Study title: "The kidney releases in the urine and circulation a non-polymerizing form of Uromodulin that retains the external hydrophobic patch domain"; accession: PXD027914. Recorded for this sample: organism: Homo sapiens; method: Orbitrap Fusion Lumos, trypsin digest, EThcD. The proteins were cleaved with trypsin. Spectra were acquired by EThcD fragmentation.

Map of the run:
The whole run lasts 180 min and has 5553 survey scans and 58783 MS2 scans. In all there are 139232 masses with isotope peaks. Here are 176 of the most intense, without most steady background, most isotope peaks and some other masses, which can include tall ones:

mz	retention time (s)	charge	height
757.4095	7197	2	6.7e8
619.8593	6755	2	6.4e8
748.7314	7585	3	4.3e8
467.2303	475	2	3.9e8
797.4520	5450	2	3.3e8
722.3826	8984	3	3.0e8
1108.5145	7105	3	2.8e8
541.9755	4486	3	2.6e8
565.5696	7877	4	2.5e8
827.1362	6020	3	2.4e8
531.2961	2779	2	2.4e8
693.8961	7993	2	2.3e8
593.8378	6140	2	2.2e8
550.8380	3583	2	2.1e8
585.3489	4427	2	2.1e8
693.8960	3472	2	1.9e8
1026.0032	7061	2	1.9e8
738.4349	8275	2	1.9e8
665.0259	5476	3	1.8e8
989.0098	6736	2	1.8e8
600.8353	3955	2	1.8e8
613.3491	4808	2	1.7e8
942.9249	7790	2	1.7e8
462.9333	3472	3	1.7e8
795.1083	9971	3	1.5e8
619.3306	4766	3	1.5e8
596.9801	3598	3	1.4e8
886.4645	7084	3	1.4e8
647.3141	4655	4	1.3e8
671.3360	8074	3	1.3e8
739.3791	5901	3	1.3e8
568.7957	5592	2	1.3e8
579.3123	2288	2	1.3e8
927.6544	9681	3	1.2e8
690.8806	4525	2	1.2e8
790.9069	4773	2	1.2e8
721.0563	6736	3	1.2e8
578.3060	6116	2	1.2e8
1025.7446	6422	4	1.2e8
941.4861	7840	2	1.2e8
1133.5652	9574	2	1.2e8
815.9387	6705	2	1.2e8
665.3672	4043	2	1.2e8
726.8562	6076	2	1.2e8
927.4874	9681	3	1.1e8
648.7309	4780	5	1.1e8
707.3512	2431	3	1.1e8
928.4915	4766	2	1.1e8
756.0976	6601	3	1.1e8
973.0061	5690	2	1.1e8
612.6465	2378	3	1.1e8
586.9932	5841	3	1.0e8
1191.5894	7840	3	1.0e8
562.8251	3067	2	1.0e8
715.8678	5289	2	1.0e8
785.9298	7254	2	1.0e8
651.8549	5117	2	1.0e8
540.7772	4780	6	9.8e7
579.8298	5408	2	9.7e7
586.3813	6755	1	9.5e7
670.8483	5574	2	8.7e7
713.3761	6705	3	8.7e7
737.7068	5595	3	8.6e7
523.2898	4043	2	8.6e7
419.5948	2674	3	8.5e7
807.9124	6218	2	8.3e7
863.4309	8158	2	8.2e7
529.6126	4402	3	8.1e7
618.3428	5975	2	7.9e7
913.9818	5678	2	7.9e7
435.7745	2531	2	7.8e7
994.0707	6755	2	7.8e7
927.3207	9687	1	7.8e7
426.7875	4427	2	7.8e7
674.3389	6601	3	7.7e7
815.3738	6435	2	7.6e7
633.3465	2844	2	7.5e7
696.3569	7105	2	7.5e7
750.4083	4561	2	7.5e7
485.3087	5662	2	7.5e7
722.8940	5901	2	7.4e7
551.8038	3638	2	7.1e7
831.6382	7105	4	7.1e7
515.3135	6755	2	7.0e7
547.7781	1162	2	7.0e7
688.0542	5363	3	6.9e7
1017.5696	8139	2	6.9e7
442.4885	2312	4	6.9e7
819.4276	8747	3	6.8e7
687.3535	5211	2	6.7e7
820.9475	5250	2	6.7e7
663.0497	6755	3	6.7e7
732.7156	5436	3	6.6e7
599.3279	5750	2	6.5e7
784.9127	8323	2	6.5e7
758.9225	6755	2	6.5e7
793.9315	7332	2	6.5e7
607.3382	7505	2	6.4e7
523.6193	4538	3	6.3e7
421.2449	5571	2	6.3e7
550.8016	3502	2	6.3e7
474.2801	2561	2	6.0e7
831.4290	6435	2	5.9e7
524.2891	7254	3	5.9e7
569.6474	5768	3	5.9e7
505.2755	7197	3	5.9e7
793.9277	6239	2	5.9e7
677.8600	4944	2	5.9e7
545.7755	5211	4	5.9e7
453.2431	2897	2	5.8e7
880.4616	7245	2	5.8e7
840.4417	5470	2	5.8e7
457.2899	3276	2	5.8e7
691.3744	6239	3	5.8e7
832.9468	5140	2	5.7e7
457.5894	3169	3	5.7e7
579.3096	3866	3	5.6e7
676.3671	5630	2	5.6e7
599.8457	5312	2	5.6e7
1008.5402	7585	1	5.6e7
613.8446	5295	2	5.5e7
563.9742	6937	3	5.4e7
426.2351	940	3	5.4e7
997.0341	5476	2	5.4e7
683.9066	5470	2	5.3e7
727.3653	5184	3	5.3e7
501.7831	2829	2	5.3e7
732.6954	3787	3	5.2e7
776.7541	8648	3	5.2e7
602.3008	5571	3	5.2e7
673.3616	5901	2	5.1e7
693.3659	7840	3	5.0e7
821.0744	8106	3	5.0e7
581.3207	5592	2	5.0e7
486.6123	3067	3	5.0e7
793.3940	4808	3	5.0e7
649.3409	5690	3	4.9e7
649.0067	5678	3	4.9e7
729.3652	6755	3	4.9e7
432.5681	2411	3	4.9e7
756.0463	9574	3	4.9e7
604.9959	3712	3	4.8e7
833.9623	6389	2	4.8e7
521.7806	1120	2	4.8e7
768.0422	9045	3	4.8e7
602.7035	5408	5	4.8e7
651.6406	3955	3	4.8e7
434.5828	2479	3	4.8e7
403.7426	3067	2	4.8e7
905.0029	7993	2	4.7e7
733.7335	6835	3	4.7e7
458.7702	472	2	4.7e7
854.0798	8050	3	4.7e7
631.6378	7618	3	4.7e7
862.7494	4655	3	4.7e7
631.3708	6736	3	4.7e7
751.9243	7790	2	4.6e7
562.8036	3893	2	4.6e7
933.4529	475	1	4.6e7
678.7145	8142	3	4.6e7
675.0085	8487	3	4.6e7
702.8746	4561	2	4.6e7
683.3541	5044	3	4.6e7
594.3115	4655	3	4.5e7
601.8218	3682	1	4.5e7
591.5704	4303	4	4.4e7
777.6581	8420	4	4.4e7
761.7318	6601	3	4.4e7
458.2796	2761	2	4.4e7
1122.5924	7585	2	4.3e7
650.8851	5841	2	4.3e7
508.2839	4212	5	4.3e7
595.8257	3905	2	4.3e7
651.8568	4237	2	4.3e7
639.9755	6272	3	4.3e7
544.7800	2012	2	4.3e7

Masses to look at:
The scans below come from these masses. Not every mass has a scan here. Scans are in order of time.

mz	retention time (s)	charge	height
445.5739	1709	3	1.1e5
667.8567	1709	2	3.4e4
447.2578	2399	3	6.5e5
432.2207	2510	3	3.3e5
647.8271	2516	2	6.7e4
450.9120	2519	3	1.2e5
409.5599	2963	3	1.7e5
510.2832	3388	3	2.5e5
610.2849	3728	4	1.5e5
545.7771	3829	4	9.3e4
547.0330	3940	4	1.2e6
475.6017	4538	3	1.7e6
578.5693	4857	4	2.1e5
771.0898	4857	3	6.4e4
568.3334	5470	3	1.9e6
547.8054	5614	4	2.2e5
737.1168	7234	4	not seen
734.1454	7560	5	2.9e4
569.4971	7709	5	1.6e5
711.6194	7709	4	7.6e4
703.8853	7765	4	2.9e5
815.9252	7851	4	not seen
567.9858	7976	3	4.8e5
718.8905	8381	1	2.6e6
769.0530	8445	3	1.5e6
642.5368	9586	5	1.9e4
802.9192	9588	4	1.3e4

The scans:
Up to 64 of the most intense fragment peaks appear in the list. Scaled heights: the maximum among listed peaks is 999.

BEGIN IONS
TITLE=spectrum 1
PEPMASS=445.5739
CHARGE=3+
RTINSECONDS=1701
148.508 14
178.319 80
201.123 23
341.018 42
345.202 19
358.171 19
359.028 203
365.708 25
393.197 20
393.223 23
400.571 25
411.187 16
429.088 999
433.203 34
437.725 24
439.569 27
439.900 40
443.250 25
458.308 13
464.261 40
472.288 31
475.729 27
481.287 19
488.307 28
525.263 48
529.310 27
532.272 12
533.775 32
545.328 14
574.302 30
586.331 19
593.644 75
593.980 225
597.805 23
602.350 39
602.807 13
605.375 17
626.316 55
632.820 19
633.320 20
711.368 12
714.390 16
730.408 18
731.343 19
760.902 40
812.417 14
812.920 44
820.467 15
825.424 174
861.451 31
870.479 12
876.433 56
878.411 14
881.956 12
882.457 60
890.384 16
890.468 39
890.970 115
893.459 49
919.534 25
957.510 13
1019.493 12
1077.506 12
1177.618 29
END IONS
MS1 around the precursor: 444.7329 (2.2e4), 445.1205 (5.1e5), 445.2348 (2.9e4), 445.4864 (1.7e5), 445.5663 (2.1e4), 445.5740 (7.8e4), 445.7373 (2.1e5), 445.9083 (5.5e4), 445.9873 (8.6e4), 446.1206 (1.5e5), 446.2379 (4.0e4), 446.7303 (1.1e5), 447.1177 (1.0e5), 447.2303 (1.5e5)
Call: KIAQFTNVEER - probable
Fragment ions: 433.20: y3 | 532.27: y4 | 731.34: z6 | 878.41: z7 | 1077.51: z9 | 345.20: b6++ | 458.31: c4 | 605.38: c5 | 820.47: c7 | 919.53: c8 | 1177.62: c10 | 439.57: precursor-H2O+++ | 439.90: precursor-NH3+++

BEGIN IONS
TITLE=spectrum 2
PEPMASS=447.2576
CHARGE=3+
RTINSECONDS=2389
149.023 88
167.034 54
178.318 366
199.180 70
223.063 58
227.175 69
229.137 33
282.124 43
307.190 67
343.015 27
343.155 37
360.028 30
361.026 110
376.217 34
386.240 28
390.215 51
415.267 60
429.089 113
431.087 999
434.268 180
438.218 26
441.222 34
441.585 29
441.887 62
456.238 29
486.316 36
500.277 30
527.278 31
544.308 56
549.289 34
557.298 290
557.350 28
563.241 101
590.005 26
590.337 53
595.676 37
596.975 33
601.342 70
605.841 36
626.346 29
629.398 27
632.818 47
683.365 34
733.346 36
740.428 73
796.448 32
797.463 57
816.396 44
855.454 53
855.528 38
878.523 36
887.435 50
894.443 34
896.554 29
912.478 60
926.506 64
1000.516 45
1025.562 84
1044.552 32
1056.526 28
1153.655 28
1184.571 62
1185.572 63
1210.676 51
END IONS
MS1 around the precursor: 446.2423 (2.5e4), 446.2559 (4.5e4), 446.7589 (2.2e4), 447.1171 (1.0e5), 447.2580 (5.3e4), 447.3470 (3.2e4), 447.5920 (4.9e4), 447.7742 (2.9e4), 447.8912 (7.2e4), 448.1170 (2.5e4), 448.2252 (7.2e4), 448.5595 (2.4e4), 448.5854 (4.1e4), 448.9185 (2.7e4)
Call: IINGEVPDGLKGK - secure
Fragment ions: 500.28: y10++ | 557.30: y11++ | 486.32: z5 | 601.34: z6 | 797.46: z8 | 926.51: z9 | 549.29: z11++ | 227.18: b2 | 527.28: b5 | 626.35: b6 | 415.27: c4 | 544.31: c5 | 740.43: c7 | 855.45: c8 | 912.48: c9 | 1025.56: c10 | 1153.66: c11 | 1210.68: c12 | 605.84: c12++ | 796.45: y8-NH3 | 199.18: a2 | 441.59: precursor-NH3+++

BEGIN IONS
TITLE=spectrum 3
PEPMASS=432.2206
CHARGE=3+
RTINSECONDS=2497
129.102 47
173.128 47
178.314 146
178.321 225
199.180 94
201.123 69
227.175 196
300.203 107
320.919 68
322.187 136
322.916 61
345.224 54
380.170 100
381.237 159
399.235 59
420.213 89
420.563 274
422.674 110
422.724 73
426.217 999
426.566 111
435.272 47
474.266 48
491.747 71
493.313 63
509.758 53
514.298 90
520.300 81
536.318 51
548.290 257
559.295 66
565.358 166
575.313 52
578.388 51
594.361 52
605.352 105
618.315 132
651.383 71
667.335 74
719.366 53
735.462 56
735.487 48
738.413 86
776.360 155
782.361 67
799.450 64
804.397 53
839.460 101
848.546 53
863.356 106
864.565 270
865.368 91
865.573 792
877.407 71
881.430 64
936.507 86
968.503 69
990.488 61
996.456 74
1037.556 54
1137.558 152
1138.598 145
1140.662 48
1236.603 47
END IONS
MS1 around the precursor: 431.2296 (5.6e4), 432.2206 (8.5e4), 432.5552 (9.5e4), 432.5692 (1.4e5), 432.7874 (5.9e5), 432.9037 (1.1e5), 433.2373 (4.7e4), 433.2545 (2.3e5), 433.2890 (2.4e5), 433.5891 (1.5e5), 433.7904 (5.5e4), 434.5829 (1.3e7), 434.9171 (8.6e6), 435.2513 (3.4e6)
Call: KPGDVDM[Oxidation]TIFR - secure
Fragment ions: 322.19: y2 | 435.27: y3 | 536.32: y4 | 520.30: z4 | 667.34: z5 | 782.36: z6 | 881.43: z7 | 996.46: z8 | 380.17: b7++ | 300.20: c3 | 514.30: c5 | 776.36: c7 | 877.41: c8 | 990.49: c9 | 1137.56: c10 | 426.22: precursor-H2O+++

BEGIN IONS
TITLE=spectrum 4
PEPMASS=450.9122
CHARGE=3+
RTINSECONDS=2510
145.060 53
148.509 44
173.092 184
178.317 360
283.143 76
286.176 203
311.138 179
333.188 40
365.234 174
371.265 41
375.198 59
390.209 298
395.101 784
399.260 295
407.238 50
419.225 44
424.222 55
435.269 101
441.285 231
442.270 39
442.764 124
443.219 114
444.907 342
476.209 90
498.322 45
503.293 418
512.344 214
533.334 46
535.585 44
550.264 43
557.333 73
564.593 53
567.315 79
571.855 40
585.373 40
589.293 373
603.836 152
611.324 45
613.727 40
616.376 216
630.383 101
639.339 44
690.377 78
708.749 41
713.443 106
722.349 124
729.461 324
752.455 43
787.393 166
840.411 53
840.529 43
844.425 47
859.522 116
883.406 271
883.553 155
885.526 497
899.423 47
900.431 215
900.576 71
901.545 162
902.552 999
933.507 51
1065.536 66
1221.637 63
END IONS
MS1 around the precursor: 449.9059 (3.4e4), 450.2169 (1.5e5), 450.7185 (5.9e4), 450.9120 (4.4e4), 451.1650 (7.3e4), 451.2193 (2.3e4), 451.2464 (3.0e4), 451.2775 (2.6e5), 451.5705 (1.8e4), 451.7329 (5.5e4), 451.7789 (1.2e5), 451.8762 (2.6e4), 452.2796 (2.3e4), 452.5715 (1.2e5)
Call: GSGTVMATFPVRK - probable
Fragment ions: 603.84: y11++ | 630.38: z5 | 933.51: z8 | 567.32: z10++ | 639.34: z12++ | 145.06: b2 | 419.23: c5 | 550.26: c6 | 722.35: c8 | 1065.54: c11 | 1221.64: c12 | 611.32: c12++ | 444.91: precursor-H2O+++

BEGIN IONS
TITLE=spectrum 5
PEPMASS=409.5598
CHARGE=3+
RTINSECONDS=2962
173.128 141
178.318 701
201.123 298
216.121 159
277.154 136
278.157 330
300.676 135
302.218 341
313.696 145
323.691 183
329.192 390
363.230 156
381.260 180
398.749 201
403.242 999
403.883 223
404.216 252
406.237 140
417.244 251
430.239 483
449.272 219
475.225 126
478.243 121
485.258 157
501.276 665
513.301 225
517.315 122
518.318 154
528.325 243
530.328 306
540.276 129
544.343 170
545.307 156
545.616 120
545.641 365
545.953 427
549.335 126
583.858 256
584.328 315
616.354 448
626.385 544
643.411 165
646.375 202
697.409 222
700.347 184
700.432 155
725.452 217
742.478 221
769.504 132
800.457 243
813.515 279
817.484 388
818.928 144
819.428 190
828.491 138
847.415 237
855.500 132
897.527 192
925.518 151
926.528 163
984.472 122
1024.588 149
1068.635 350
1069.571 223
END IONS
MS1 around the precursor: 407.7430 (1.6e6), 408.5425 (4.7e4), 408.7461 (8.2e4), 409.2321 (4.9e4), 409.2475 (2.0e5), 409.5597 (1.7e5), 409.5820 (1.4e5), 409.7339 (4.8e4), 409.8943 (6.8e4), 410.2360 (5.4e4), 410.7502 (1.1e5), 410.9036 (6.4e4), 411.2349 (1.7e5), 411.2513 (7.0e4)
Call: LLHFLQQDGR - probable
Fragment ions: 475.23: y4 | 216.12: z2 | 700.35: z6 | 847.42: z7 | 984.47: z8 | 381.26: c3 | 528.33: c4 | 897.53: c7 | 449.27: c7++ | 1069.57: c9 | 403.88: precursor-NH3+++ | 404.22: precursor-NH3+++ isotope

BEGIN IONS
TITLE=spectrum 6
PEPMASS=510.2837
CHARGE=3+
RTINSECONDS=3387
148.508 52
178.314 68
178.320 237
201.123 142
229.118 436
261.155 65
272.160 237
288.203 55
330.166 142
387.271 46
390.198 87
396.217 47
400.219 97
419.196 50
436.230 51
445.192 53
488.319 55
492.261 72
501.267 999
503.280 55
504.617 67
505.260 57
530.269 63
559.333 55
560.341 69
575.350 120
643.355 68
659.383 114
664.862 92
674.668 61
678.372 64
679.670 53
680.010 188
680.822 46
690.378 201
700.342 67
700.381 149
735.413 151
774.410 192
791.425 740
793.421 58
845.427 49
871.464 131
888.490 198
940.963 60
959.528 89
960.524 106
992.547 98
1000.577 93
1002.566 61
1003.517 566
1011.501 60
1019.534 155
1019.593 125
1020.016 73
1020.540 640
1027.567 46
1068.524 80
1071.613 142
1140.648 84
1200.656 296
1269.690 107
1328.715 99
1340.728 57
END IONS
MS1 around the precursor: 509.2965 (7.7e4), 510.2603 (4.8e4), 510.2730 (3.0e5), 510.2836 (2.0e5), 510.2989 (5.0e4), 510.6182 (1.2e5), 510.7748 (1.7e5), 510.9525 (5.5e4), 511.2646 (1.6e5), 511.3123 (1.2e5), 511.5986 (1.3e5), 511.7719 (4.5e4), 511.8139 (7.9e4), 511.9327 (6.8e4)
Call: KDELRDLLAEQAK - secure
Fragment ions: 530.27: z5 | 643.36: z6 | 871.46: z8 | 1027.57: z9 | 1140.65: z10 | 1269.69: z11 | 261.16: c2 | 390.20: c3 | 503.28: c4 | 774.41: c6 | 1000.58: c8 | 1071.61: c9 | 1200.66: c10 | 1328.72: c11 | 664.86: c11++ | 700.38: c12++ | 201.12: y2-NH3
Probable co-eluting peptide: DLTDSTVLR/2 at m/z 510.27, with 229.12: b2 | 288.20: y2 | 330.17: b3 | 387.27: y3 | 445.19: b4 | 488.32: y4 | 575.35: y5 | 690.38: y6 | 791.43: y7 | 845.43: b8

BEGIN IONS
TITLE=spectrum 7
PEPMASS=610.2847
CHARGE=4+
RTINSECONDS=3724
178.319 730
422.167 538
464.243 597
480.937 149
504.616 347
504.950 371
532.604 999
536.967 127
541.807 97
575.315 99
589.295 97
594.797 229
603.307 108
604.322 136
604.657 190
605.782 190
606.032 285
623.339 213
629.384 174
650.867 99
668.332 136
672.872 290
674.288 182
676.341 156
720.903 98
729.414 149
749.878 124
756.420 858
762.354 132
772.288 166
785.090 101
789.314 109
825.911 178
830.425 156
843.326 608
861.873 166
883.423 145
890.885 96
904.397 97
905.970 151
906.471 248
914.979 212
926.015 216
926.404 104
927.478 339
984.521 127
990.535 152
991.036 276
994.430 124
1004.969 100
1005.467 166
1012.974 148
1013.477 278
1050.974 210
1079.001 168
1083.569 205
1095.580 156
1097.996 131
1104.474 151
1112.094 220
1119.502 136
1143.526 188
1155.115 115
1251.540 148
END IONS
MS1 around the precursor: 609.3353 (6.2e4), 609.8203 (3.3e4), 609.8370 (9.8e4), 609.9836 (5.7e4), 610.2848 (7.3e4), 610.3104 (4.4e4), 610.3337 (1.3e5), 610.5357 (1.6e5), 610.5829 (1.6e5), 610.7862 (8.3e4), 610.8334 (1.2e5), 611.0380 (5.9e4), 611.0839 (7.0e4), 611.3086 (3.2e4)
Call: HEFAGDDAPFFTPGSEGAHLHAK - secure
Fragment ions: 676.34: y13++ | 749.88: y14++ | 532.60: y15+++ | 1012.97: y20++ | 594.80: z12++ | 668.33: z13++ | 825.91: z16++ | 883.42: z17++ | 1004.97: z20++ | 762.35: z22+++ | 772.29: b7 | 843.33: b8 | 422.17: b8++ | 674.29: c6 | 789.31: c7 | 1104.47: c10 | 1251.54: c11 | 861.87: c16++ | 994.43: c19++ | 1050.97: c20++ | 1119.50: c21++ | 605.78: precursor-H2O++++ | 606.03: precursor-NH3++++ | 1005.47: z20++ isotope | 1013.48: y20++ isotope

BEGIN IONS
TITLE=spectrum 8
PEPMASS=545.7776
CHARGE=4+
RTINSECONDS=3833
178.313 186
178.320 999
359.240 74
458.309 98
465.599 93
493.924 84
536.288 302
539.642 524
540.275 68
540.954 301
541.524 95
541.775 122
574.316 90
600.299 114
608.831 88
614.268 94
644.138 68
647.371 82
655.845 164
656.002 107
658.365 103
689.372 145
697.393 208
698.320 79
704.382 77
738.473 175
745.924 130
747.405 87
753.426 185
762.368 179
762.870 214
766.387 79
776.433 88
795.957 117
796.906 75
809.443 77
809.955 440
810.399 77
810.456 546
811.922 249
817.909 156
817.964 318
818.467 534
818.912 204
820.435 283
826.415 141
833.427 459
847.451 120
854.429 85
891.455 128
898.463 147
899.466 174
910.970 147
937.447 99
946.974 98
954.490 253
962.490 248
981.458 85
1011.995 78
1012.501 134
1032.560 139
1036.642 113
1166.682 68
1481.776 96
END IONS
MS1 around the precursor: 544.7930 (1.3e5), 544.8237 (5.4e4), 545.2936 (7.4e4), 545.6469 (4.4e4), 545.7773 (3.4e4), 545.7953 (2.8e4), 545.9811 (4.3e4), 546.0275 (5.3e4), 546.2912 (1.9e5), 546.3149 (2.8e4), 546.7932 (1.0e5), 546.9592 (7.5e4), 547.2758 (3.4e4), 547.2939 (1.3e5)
Call: VDGELHPSEAVEDKIALSDR - secure
Fragment ions: 608.83: y11++ | 656.00: y18+++ | 658.37: z6 | 946.97: z17++ | 810.40: b15++ | 981.46: c9 | 698.32: c13++ | 762.37: c14++ | 818.91: c15++ | 854.43: c16++ | 910.97: c17++ | 954.49: c18++ | 1012.00: c19++ | 937.45: b18-NH3++ | 541.52: precursor-NH3++++ | 541.78: precursor-NH3++++ isotope | 762.87: c14++ isotope | 1012.50: c19++ isotope

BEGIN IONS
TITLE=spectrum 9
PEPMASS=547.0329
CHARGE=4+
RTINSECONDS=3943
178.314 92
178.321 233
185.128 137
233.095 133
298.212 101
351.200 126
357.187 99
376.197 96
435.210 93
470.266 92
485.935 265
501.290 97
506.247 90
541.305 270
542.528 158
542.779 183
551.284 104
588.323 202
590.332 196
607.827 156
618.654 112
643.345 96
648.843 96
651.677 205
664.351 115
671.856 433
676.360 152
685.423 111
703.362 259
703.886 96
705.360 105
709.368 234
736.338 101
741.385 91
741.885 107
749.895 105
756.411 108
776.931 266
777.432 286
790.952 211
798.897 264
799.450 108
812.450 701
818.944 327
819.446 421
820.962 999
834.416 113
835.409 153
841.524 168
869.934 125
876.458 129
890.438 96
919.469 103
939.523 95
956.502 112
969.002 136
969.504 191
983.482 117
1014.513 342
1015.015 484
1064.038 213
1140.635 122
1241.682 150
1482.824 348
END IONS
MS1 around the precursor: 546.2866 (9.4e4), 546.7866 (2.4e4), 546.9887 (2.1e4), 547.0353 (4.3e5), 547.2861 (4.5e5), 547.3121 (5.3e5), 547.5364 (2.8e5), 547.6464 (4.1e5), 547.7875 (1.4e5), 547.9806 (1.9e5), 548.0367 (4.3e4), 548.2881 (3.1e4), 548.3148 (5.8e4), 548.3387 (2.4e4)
Call: MTVVAADGQHVKPVSVDEFR - secure
Fragment ions: 588.32: y10++ | 618.65: y17+++ | 651.68: y18+++ | 435.21: z3 | 736.34: z6 | 835.41: z7 | 648.84: z11++ | 741.39: z13++ | 798.90: z14++ | 834.42: z15++ | 869.93: z16++ | 919.47: z17++ | 969.00: z18++ | 233.10: b2 | 590.33: c6 | 705.36: c7 | 890.44: c9 | 676.36: c13++ | 818.94: c16++ | 876.46: c17++ | 1014.51: c19++ | 542.53: precursor-H2O++++ | 542.78: precursor-NH3++++ | 741.89: z13++ isotope | 819.45: c16++ isotope | 969.50: z18++ isotope | 1015.02: c19++ isotope

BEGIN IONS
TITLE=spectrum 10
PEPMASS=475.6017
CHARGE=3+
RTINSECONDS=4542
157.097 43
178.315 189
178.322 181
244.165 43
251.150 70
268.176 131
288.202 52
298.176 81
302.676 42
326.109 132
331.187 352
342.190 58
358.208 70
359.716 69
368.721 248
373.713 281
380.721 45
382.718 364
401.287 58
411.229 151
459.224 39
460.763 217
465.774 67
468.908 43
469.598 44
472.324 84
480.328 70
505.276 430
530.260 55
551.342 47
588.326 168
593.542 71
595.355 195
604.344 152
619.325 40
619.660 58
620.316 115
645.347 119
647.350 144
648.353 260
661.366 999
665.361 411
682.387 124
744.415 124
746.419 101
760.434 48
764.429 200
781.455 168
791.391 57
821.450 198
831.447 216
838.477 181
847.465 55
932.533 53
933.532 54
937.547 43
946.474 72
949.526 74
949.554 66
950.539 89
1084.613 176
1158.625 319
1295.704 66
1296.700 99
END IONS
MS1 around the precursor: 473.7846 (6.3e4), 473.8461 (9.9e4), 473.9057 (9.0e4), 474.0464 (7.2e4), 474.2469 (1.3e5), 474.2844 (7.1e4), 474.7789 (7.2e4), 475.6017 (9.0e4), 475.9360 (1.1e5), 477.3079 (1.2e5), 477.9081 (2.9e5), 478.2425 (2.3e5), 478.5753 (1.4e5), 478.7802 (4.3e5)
Call: IHLVDSVGVFNPK - secure
Fragment ions: 244.17: y2 | 358.21: y3 | 505.28: y4 | 604.34: y5 | 302.68: y5++ | 661.37: y6 | 331.19: y6++ | 760.43: y7 | 380.72: y7++ | 847.47: y8 | 342.19: z3 | 588.33: z5 | 645.35: z6 | 744.42: z7 | 831.45: z8 | 946.47: z9 | 1158.63: z11 | 251.15: b2 | 665.36: b6 | 764.43: b7 | 382.72: b7++ | 821.45: b8 | 411.23: b8++ | 460.76: b9++ | 268.18: c2 | 480.33: c4 | 595.36: c5 | 682.39: c6 | 781.46: c7 | 838.48: c8 | 937.55: c9 | 1084.61: c10 | 1295.70: c12 | 648.35: c12++ | 1296.70: z12+H | 647.35: b6-H2O | 746.42: b7-H2O | 373.71: b7-H2O++ | 469.60: precursor-H2O+++ | 157.10: internal VG

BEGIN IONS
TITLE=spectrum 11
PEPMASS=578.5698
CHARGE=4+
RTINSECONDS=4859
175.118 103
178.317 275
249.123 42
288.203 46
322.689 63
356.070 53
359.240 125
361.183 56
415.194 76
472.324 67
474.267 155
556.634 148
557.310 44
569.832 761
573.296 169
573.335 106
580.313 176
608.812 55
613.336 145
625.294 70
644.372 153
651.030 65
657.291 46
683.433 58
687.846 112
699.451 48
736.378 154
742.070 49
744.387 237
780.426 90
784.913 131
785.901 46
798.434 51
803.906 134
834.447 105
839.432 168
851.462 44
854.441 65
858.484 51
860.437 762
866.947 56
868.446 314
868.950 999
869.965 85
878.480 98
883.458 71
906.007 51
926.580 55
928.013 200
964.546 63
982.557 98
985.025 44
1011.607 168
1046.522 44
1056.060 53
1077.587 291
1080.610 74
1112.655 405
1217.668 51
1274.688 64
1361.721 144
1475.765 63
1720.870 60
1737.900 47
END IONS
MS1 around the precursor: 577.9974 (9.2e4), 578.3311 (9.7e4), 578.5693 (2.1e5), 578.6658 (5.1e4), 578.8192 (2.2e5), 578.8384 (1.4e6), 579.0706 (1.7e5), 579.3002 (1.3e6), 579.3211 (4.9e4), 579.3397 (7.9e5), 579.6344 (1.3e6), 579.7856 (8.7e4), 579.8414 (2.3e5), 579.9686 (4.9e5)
Call: ALAGSHPAHLIIGSDQVAVLGER - probable
Fragment ions: 175.12: y1 | 361.18: y3 | 474.27: y4 | 573.34: y5 | 644.37: y6 | 322.69: y6++ | 1056.06: z21++ | 742.07: z22+++ | 784.91: b16++ | 834.45: b17++ | 556.63: b17+++ | 869.97: b18++ | 580.31: b18+++ | 613.34: b19+++ | 651.03: b20+++ | 878.48: c18++ | 928.01: c19++ | 1077.59: c22++
Probable co-eluting peptide: ETVQNLIALR/2 at m/z 578.84, with 288.20: y2 | 359.24: y3 | 472.32: y4 | 699.45: y6 | 798.43: b7 | 926.58: y8 | 982.56: b9

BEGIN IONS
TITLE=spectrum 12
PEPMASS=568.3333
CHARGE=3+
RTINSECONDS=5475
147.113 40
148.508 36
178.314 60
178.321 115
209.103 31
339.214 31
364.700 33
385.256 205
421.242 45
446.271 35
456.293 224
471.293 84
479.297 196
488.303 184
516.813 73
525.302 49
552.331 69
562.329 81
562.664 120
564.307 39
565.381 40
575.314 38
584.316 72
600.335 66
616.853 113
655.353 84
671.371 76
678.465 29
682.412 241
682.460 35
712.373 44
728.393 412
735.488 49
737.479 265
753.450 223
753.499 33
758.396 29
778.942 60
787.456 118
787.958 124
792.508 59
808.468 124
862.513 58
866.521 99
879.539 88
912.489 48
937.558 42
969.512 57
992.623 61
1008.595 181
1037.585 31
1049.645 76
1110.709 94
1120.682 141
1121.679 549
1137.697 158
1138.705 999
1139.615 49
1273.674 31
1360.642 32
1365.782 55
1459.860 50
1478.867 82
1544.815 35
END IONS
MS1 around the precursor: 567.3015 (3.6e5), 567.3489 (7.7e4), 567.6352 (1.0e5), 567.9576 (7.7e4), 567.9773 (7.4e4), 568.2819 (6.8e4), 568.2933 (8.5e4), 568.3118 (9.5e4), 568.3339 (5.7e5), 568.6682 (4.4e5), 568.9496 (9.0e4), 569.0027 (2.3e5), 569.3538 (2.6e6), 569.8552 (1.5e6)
Call: AHLLILGGSLGAEPLNK - secure
Fragment ions: 147.11: y1 | 471.29: y4 | 600.34: y5 | 671.37: y6 | 728.39: y7 | 364.70: y7++ | 421.24: y8++ | 584.32: z5 | 655.35: z6 | 712.37: z7 | 912.49: z9 | 969.51: z10 | 1139.62: z12 | 1365.78: z14 | 1478.87: z15 | 808.47: z16++ | 209.10: b2 | 862.51: b9 | 488.30: b10++ | 516.81: b11++ | 552.33: b12++ | 616.85: b13++ | 778.94: b16++ | 339.21: c3 | 565.38: c5 | 678.47: c6 | 735.49: c7 | 792.51: c8 | 879.54: c9 | 992.62: c10 | 1049.65: c11 | 1120.68: c12 | 1459.86: c15 | 787.46: c16++ | 479.30: b10-H2O++ | 562.33: precursor-H2O+++ | 562.66: precursor-H2O+++ isotope | 787.96: c16++ isotope

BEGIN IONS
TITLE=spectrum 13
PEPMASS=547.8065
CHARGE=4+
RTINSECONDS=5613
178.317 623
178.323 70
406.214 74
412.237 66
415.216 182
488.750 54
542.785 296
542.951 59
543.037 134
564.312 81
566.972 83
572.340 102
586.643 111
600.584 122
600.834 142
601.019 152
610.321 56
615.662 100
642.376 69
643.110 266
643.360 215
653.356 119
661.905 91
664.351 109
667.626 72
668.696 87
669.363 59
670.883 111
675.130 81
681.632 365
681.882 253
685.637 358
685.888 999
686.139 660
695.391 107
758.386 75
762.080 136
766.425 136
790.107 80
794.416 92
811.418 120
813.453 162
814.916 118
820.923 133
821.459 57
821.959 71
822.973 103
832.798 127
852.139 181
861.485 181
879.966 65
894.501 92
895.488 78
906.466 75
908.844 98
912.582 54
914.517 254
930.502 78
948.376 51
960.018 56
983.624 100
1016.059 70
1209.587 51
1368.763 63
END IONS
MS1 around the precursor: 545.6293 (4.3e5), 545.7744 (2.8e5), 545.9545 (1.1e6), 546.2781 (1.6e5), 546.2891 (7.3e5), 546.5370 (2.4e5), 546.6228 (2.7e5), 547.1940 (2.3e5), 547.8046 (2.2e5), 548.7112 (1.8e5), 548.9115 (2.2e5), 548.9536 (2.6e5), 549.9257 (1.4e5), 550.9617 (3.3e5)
Call: IAQAYNLDLLVHHANVQLR - probable
Fragment ions: 668.70: y17+++ | 642.38: z11++ | 813.45: z14++ | 930.50: z16++ | 564.31: c5 | 906.47: c8 | 1368.76: c12 | 895.49: c16++ | 1016.06: c18++

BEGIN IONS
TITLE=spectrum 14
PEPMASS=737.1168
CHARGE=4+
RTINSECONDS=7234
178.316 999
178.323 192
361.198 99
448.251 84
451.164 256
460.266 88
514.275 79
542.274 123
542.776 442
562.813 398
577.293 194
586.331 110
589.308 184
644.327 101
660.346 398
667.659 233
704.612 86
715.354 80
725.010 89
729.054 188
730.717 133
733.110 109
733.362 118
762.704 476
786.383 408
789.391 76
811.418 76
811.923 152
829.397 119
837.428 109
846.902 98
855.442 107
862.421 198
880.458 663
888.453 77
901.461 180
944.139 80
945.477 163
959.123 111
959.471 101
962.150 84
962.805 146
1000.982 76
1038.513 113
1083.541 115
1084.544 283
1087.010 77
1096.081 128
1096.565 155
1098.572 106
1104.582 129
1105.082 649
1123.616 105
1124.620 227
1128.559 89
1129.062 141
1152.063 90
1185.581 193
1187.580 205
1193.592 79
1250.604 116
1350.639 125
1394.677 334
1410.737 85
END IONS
Call: TKNSENLPEDQRFDLNVGDIAEVWR - secure
Fragment ions: 361.20: y2 | 460.27: y3 | 589.31: y4 | 660.35: y5 | 888.45: y7 | 945.48: y8 | 1193.59: y20++ | 644.33: z5 | 837.43: z14++ | 1128.56: z19++ | 1185.58: z20++ | 1350.64: z23++ | 1000.98: b17++ | 667.66: b17+++ | 1087.01: b19++ | 725.01: b19+++ | 762.70: b20+++ | 786.38: b21+++ | 829.40: b22+++ | 862.42: b23+++ | 448.25: c4 | 577.29: c5 | 715.35: c12++ | 1152.06: c20++ | 1187.58: c21++ | 1394.68: c24++ | 1129.06: z19++ isotope

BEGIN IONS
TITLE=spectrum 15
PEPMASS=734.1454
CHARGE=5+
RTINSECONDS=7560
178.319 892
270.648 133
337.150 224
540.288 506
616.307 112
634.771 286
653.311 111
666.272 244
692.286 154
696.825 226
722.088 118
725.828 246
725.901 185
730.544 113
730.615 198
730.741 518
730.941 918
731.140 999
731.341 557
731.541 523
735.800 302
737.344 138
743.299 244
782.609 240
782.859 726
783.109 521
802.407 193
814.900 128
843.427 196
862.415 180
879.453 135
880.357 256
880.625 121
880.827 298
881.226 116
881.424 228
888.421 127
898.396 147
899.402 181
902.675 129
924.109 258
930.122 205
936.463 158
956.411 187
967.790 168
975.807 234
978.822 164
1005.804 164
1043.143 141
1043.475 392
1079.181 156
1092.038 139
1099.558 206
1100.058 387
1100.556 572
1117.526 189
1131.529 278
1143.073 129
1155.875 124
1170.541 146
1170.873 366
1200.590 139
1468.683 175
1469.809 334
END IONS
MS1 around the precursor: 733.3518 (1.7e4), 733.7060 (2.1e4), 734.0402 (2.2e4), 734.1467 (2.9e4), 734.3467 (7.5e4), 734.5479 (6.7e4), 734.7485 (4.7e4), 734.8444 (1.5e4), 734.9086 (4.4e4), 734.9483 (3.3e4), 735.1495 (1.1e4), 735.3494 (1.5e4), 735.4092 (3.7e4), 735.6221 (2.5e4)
Call: EGNDFYHEMKDSNVLDKVALVYGQMNEPPGNR - secure
Fragment ions: 540.29: y5 | 270.65: y5++ | 653.31: z6 | 898.40: z8 | 814.90: z15++ | 936.46: z17++ | 1099.56: z20++ | 1143.07: z21++ | 1200.59: z22++ | 843.43: z23+++ | 930.12: z25+++ | 975.81: z26+++ | 1079.18: z28+++ | 1117.53: z29+++ | 1043.14: b27+++ | 743.30: c6 | 880.36: c7 | 634.77: c10++ | 692.29: c11++ | 735.80: c12++ | 956.41: c16++ | 737.34: c19+++ | 862.42: c22+++ | 881.42: c23+++ | 924.11: c24+++ | 967.79: c25+++ | 1005.80: c26+++ | 1170.54: c31+++ | 899.40: z8+H | 730.54: precursor-H2O^5 | 730.74: precursor-NH3^5 | 730.94: precursor-NH3^5 isotope | 731.14: precursor-NH3^5 2nd isotope | 731.34: precursor-NH3^5 3rd isotope | 1043.48: b27+++ isotope | 1100.06: z20++ isotope | 1100.56: z20++ 2nd isotope | 1170.87: c31+++ isotope
Probable co-eluting peptide: NYPLQSVDDVFNG/2 at m/z 734.34, with 337.15: y3 | 616.31: b5 | 666.27: y6 | 802.41: b7 | 1131.53: b10

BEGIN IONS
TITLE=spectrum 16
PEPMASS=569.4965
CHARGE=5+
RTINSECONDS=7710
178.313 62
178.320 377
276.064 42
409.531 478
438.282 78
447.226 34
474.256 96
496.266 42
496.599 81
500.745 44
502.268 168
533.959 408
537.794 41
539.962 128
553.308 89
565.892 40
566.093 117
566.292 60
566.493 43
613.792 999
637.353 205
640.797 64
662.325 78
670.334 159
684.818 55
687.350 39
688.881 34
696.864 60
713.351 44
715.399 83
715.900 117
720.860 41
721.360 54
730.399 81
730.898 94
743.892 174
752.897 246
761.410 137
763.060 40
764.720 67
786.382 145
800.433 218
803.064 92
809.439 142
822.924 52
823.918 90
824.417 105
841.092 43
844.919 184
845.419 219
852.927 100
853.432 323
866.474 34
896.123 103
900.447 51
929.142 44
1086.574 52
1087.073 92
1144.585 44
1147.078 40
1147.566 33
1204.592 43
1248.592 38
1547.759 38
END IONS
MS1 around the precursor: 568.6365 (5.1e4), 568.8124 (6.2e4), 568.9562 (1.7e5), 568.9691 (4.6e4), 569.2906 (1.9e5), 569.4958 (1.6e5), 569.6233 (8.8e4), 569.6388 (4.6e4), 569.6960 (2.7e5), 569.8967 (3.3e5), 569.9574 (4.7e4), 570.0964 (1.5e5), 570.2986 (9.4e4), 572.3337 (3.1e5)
Call: GIHIDGISHVINFTLPEVPDDYVHR - secure
Fragment ions: 500.75: y8++ | 613.79: y10++ | 409.53: y10+++ | 670.33: y11++ | 447.23: y11+++ | 720.86: y12++ | 662.33: z11++ | 786.38: z13++ | 764.72: z20+++ | 803.06: z21+++ | 752.90: b14++ | 502.27: b14+++ | 809.44: b15++ | 539.96: b15+++ | 438.28: c4 | 553.31: c5 | 474.26: c9++ | 637.35: c12++ | 761.41: c14++ | 866.47: c16++ | 1086.57: c20++ | 763.06: c21+++ | 896.12: c24+++ | 743.89: b14-H2O++ | 800.43: b15-H2O++ | 565.89: precursor-H2O^5 | 566.09: precursor-NH3^5 | 566.29: precursor-NH3^5 isotope | 566.49: precursor-NH3^5 2nd isotope | 721.36: y12++ isotope | 1087.07: c20++ isotope

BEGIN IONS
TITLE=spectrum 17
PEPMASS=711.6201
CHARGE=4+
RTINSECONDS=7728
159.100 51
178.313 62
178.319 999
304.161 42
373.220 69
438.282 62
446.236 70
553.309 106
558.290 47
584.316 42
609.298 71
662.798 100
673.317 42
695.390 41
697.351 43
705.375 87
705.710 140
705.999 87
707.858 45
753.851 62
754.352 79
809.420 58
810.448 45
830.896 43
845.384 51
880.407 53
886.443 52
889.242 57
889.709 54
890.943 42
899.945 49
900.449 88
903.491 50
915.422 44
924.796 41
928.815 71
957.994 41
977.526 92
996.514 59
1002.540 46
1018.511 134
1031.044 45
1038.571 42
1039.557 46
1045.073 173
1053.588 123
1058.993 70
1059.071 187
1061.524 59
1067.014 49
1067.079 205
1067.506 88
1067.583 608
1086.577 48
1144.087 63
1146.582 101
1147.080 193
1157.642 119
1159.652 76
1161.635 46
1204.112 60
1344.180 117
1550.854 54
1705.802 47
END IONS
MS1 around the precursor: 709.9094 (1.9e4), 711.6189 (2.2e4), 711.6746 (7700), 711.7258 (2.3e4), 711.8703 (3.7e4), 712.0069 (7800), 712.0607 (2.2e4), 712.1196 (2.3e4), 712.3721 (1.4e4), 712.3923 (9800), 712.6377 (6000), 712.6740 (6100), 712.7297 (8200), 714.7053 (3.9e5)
The same neutral mass as scan 16, at another charge and at about the same time. The peaks in common include that scan's c4, c5 and c20++.
Call: GIHIDGISHVINFTLPEVPDDYVHR - probable
Fragment ions: 159.10: z1 | 558.29: z4 | 673.32: z5 | 899.95: z15++ | 1061.52: z18++ | 1146.58: z20++ | 886.44: z23+++ | 438.28: c4 | 553.31: c5 | 810.45: c8 | 1159.65: c11 | 1086.58: c20++ | 1144.09: c21++ | 900.45: z15++ isotope | 1147.08: z20++ isotope

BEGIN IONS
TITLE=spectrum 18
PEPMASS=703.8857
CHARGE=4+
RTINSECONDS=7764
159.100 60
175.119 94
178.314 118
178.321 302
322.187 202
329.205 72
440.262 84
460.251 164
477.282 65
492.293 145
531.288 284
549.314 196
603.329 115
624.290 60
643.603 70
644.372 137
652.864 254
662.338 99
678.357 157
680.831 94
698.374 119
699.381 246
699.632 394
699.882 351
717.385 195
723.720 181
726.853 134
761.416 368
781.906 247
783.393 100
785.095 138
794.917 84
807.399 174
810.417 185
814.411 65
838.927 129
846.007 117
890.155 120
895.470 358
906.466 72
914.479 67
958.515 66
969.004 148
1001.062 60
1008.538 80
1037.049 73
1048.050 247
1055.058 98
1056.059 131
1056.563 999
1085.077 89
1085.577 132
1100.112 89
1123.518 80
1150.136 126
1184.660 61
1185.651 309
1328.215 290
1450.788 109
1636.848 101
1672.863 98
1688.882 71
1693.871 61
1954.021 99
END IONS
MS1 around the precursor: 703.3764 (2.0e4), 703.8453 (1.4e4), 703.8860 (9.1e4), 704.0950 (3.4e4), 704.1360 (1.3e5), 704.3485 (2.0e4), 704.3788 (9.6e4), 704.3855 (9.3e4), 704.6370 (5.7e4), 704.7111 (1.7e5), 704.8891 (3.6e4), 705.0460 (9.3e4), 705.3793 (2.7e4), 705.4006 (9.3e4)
Call: ELPC[Carbamidomethyl]VTPDGHRVPLLVNTGLLADVAR - probable
Fragment ions: 175.12: y1 | 460.25: y4 | 531.29: y5 | 644.37: y6 | 159.10: z1 | 329.21: z3 | 846.01: z16++ | 1085.08: b20++ | 723.72: b20+++ | 761.42: b21+++ | 785.10: b22+++ | 814.41: c7 | 1123.52: c10 | 794.92: c14++ | 1008.54: c18++ | 1037.05: c19++ | 1150.14: c21++ | 1185.65: c22++ | 1328.22: c25++ | 699.38: precursor-H2O++++ | 699.63: precursor-NH3++++ | 662.34: internal PDGHRV | 699.88: precursor-NH3++++ isotope | 1085.58: b20++ isotope
Probable co-eluting peptide: VVHSADLIALDAVEEGGIFR/3 at m/z 704.38, with 322.19: y2 | 492.29: y4 | 549.31: y5 | 678.36: y6 | 807.40: y7 | 906.47: y8 | 1688.88: y16

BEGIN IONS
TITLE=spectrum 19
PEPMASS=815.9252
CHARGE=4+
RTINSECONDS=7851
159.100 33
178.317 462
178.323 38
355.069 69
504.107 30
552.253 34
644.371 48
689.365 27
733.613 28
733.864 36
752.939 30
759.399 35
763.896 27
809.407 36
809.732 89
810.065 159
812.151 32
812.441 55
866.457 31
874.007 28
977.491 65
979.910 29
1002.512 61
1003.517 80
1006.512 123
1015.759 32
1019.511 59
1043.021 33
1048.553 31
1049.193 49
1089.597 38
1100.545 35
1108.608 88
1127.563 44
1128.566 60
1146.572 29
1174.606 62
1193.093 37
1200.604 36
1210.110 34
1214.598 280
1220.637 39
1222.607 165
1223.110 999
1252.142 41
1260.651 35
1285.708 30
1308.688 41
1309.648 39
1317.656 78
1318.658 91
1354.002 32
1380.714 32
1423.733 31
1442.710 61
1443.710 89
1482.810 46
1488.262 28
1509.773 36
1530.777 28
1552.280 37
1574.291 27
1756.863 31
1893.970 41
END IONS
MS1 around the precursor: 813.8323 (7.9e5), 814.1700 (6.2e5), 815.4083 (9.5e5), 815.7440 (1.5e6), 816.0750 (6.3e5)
Call: VEELRDLVHAEEADLVIFNHTLTPSQER - probable
Fragment ions: 1317.66: y23++ | 159.10: z1 | 977.49: z17++ | 1252.14: z22++ | 1309.65: z23++ | 1049.19: z27+++ | 644.37: c5 | 759.40: c6 | 1108.61: c9 | 1308.69: c11 | 1048.55: c18++ | 1423.73: c25++ | 1552.28: c27++

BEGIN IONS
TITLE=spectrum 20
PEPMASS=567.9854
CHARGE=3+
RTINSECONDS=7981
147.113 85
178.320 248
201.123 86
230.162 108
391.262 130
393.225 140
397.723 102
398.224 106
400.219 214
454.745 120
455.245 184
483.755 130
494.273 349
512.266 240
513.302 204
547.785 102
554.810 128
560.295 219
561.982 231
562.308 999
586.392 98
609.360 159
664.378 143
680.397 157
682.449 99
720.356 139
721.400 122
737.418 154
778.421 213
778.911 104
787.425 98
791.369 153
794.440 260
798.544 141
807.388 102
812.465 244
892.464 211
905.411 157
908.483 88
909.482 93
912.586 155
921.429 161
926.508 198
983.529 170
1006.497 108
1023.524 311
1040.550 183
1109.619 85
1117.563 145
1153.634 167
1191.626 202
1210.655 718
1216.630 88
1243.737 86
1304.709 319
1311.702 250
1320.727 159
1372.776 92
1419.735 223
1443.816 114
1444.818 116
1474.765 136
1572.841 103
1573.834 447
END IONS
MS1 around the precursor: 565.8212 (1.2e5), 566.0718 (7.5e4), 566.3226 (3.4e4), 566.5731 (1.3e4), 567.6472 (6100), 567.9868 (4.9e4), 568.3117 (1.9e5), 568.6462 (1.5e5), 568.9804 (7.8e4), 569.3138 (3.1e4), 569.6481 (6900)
Call: LTALAVLVNSPFEAEK - secure
Fragment ions: 147.11: y1 | 720.36: y6 | 807.39: y7 | 921.43: y8 | 791.37: z7 | 905.41: z8 | 1117.56: z10 | 1216.63: z11 | 682.45: b7 | 586.39: c6 | 798.54: c8 | 912.59: c9 | 1243.74: c12 | 1372.78: c13 | 1443.82: c14 | 1573.83: z15+H | 561.98: precursor-H2O+++ | 562.31: precursor-NH3+++ | 1444.82: c14 isotope
Probable co-eluting peptide: APVDLLWNGGIGTYVK/3 at m/z 568.31, with 609.36: b6 | 680.40: y6 | 737.42: y7 | 794.44: y8 | 908.48: y9 | 909.48: b8 | 1023.52: b10 | 1320.73: y12

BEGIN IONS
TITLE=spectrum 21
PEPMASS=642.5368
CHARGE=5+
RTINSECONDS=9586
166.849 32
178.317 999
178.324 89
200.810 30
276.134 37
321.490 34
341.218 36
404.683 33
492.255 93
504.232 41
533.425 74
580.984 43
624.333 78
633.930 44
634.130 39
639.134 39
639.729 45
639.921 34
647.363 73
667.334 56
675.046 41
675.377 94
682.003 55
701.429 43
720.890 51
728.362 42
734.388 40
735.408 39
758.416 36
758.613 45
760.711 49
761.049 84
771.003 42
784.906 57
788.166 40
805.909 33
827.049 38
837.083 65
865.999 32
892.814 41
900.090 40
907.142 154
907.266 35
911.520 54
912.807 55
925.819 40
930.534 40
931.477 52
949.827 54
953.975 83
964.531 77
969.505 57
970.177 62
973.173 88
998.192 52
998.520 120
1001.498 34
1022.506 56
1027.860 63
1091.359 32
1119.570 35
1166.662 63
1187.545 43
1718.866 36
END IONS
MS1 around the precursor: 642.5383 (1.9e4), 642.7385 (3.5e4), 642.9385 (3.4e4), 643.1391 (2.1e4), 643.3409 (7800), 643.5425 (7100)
Call: FQAAGDFAQAYVIAHEIGHHVQTLLGISSK - probable
Fragment ions: 647.36: y18+++ | 758.42: y21+++ | 701.43: z7 | 930.53: z9 | 1166.66: z11 | 675.05: z19+++ | 973.17: z28+++ | 276.13: b2 | 492.26: c5 | 1187.55: c11 | 953.98: c18++ | 1022.51: c19++ | 682.00: c19+++ | 760.71: c21+++ | 837.08: c23+++ | 931.48: c26+++ | 998.19: c28+++ | 639.13: precursor-NH3^5 | 675.38: z19+++ isotope | 761.05: c21+++ isotope | 998.52: c28+++ isotope

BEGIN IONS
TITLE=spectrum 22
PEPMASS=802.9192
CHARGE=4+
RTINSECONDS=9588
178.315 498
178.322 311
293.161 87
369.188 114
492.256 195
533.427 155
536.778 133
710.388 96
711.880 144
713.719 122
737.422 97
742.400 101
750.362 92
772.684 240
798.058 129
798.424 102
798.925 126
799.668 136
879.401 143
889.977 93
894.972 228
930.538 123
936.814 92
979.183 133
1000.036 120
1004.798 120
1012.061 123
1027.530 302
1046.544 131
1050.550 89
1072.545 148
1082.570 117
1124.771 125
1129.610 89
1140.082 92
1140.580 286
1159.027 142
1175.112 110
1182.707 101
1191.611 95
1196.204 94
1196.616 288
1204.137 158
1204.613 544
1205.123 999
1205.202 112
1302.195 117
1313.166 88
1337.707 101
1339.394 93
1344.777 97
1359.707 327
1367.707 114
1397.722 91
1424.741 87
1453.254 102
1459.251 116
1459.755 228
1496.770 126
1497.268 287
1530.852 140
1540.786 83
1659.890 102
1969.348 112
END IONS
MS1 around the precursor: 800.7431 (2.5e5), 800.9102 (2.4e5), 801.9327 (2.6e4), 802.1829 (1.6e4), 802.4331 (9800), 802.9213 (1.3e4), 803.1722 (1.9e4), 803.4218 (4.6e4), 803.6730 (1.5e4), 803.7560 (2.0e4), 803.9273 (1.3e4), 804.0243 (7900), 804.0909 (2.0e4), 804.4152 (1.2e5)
Call: FQAAGDFAQAYVIAHEIGHHVQTLLGISSK - probable
Fragment ions: 1367.71: y25++ | 930.54: z9 | 737.42: z14++ | 1012.06: z19++ | 1302.20: z24++ | 1459.25: z28++ | 1359.71: b25++ | 293.16: c2 | 492.26: c5 | 1140.58: c21++ | 1204.61: c22++ | 1453.25: c27++ | 1496.77: c28++ | 798.42: precursor-H2O++++ | 1205.12: c22++ isotope | 1459.76: z28++ isotope | 1497.27: c28++ isotope

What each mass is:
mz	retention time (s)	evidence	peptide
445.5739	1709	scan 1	KIAQFTNVEER
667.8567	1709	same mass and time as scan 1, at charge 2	KIAQFTNVEER
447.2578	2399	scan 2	IINGEVPDGLKGK
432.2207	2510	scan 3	KPGDVDM[Oxidation]TIFR
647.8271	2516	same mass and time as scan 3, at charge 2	KPGDVDM[Oxidation]TIFR
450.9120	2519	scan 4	GSGTVMATFPVRK
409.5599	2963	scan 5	LLHFLQQDGR
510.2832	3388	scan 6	KDELRDLLAEQAK
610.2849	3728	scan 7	HEFAGDDAPFFTPGSEGAHLHAK
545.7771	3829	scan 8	VDGELHPSEAVEDKIALSDR
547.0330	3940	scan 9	MTVVAADGQHVKPVSVDEFR
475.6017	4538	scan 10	IHLVDSVGVFNPK
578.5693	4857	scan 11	ALAGSHPAHLIIGSDQVAVLGER
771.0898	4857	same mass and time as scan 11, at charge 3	ALAGSHPAHLIIGSDQVAVLGER
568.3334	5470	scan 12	AHLLILGGSLGAEPLNK
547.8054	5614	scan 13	IAQAYNLDLLVHHANVQLR
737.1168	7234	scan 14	TKNSENLPEDQRFDLNVGDIAEVWR
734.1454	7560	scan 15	EGNDFYHEMKDSNVLDKVALVYGQMNEPPGNR
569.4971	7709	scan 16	GIHIDGISHVINFTLPEVPDDYVHR
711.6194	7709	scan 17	GIHIDGISHVINFTLPEVPDDYVHR
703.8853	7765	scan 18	ELPC[Carbamidomethyl]VTPDGHRVPLLVNTGLLADVAR
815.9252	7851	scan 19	VEELRDLVHAEEADLVIFNHTLTPSQER
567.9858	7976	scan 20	LTALAVLVNSPFEAEK
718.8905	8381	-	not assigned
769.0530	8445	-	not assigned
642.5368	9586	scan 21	FQAAGDFAQAYVIAHEIGHHVQTLLGISSK
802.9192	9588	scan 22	FQAAGDFAQAYVIAHEIGHHVQTLLGISSK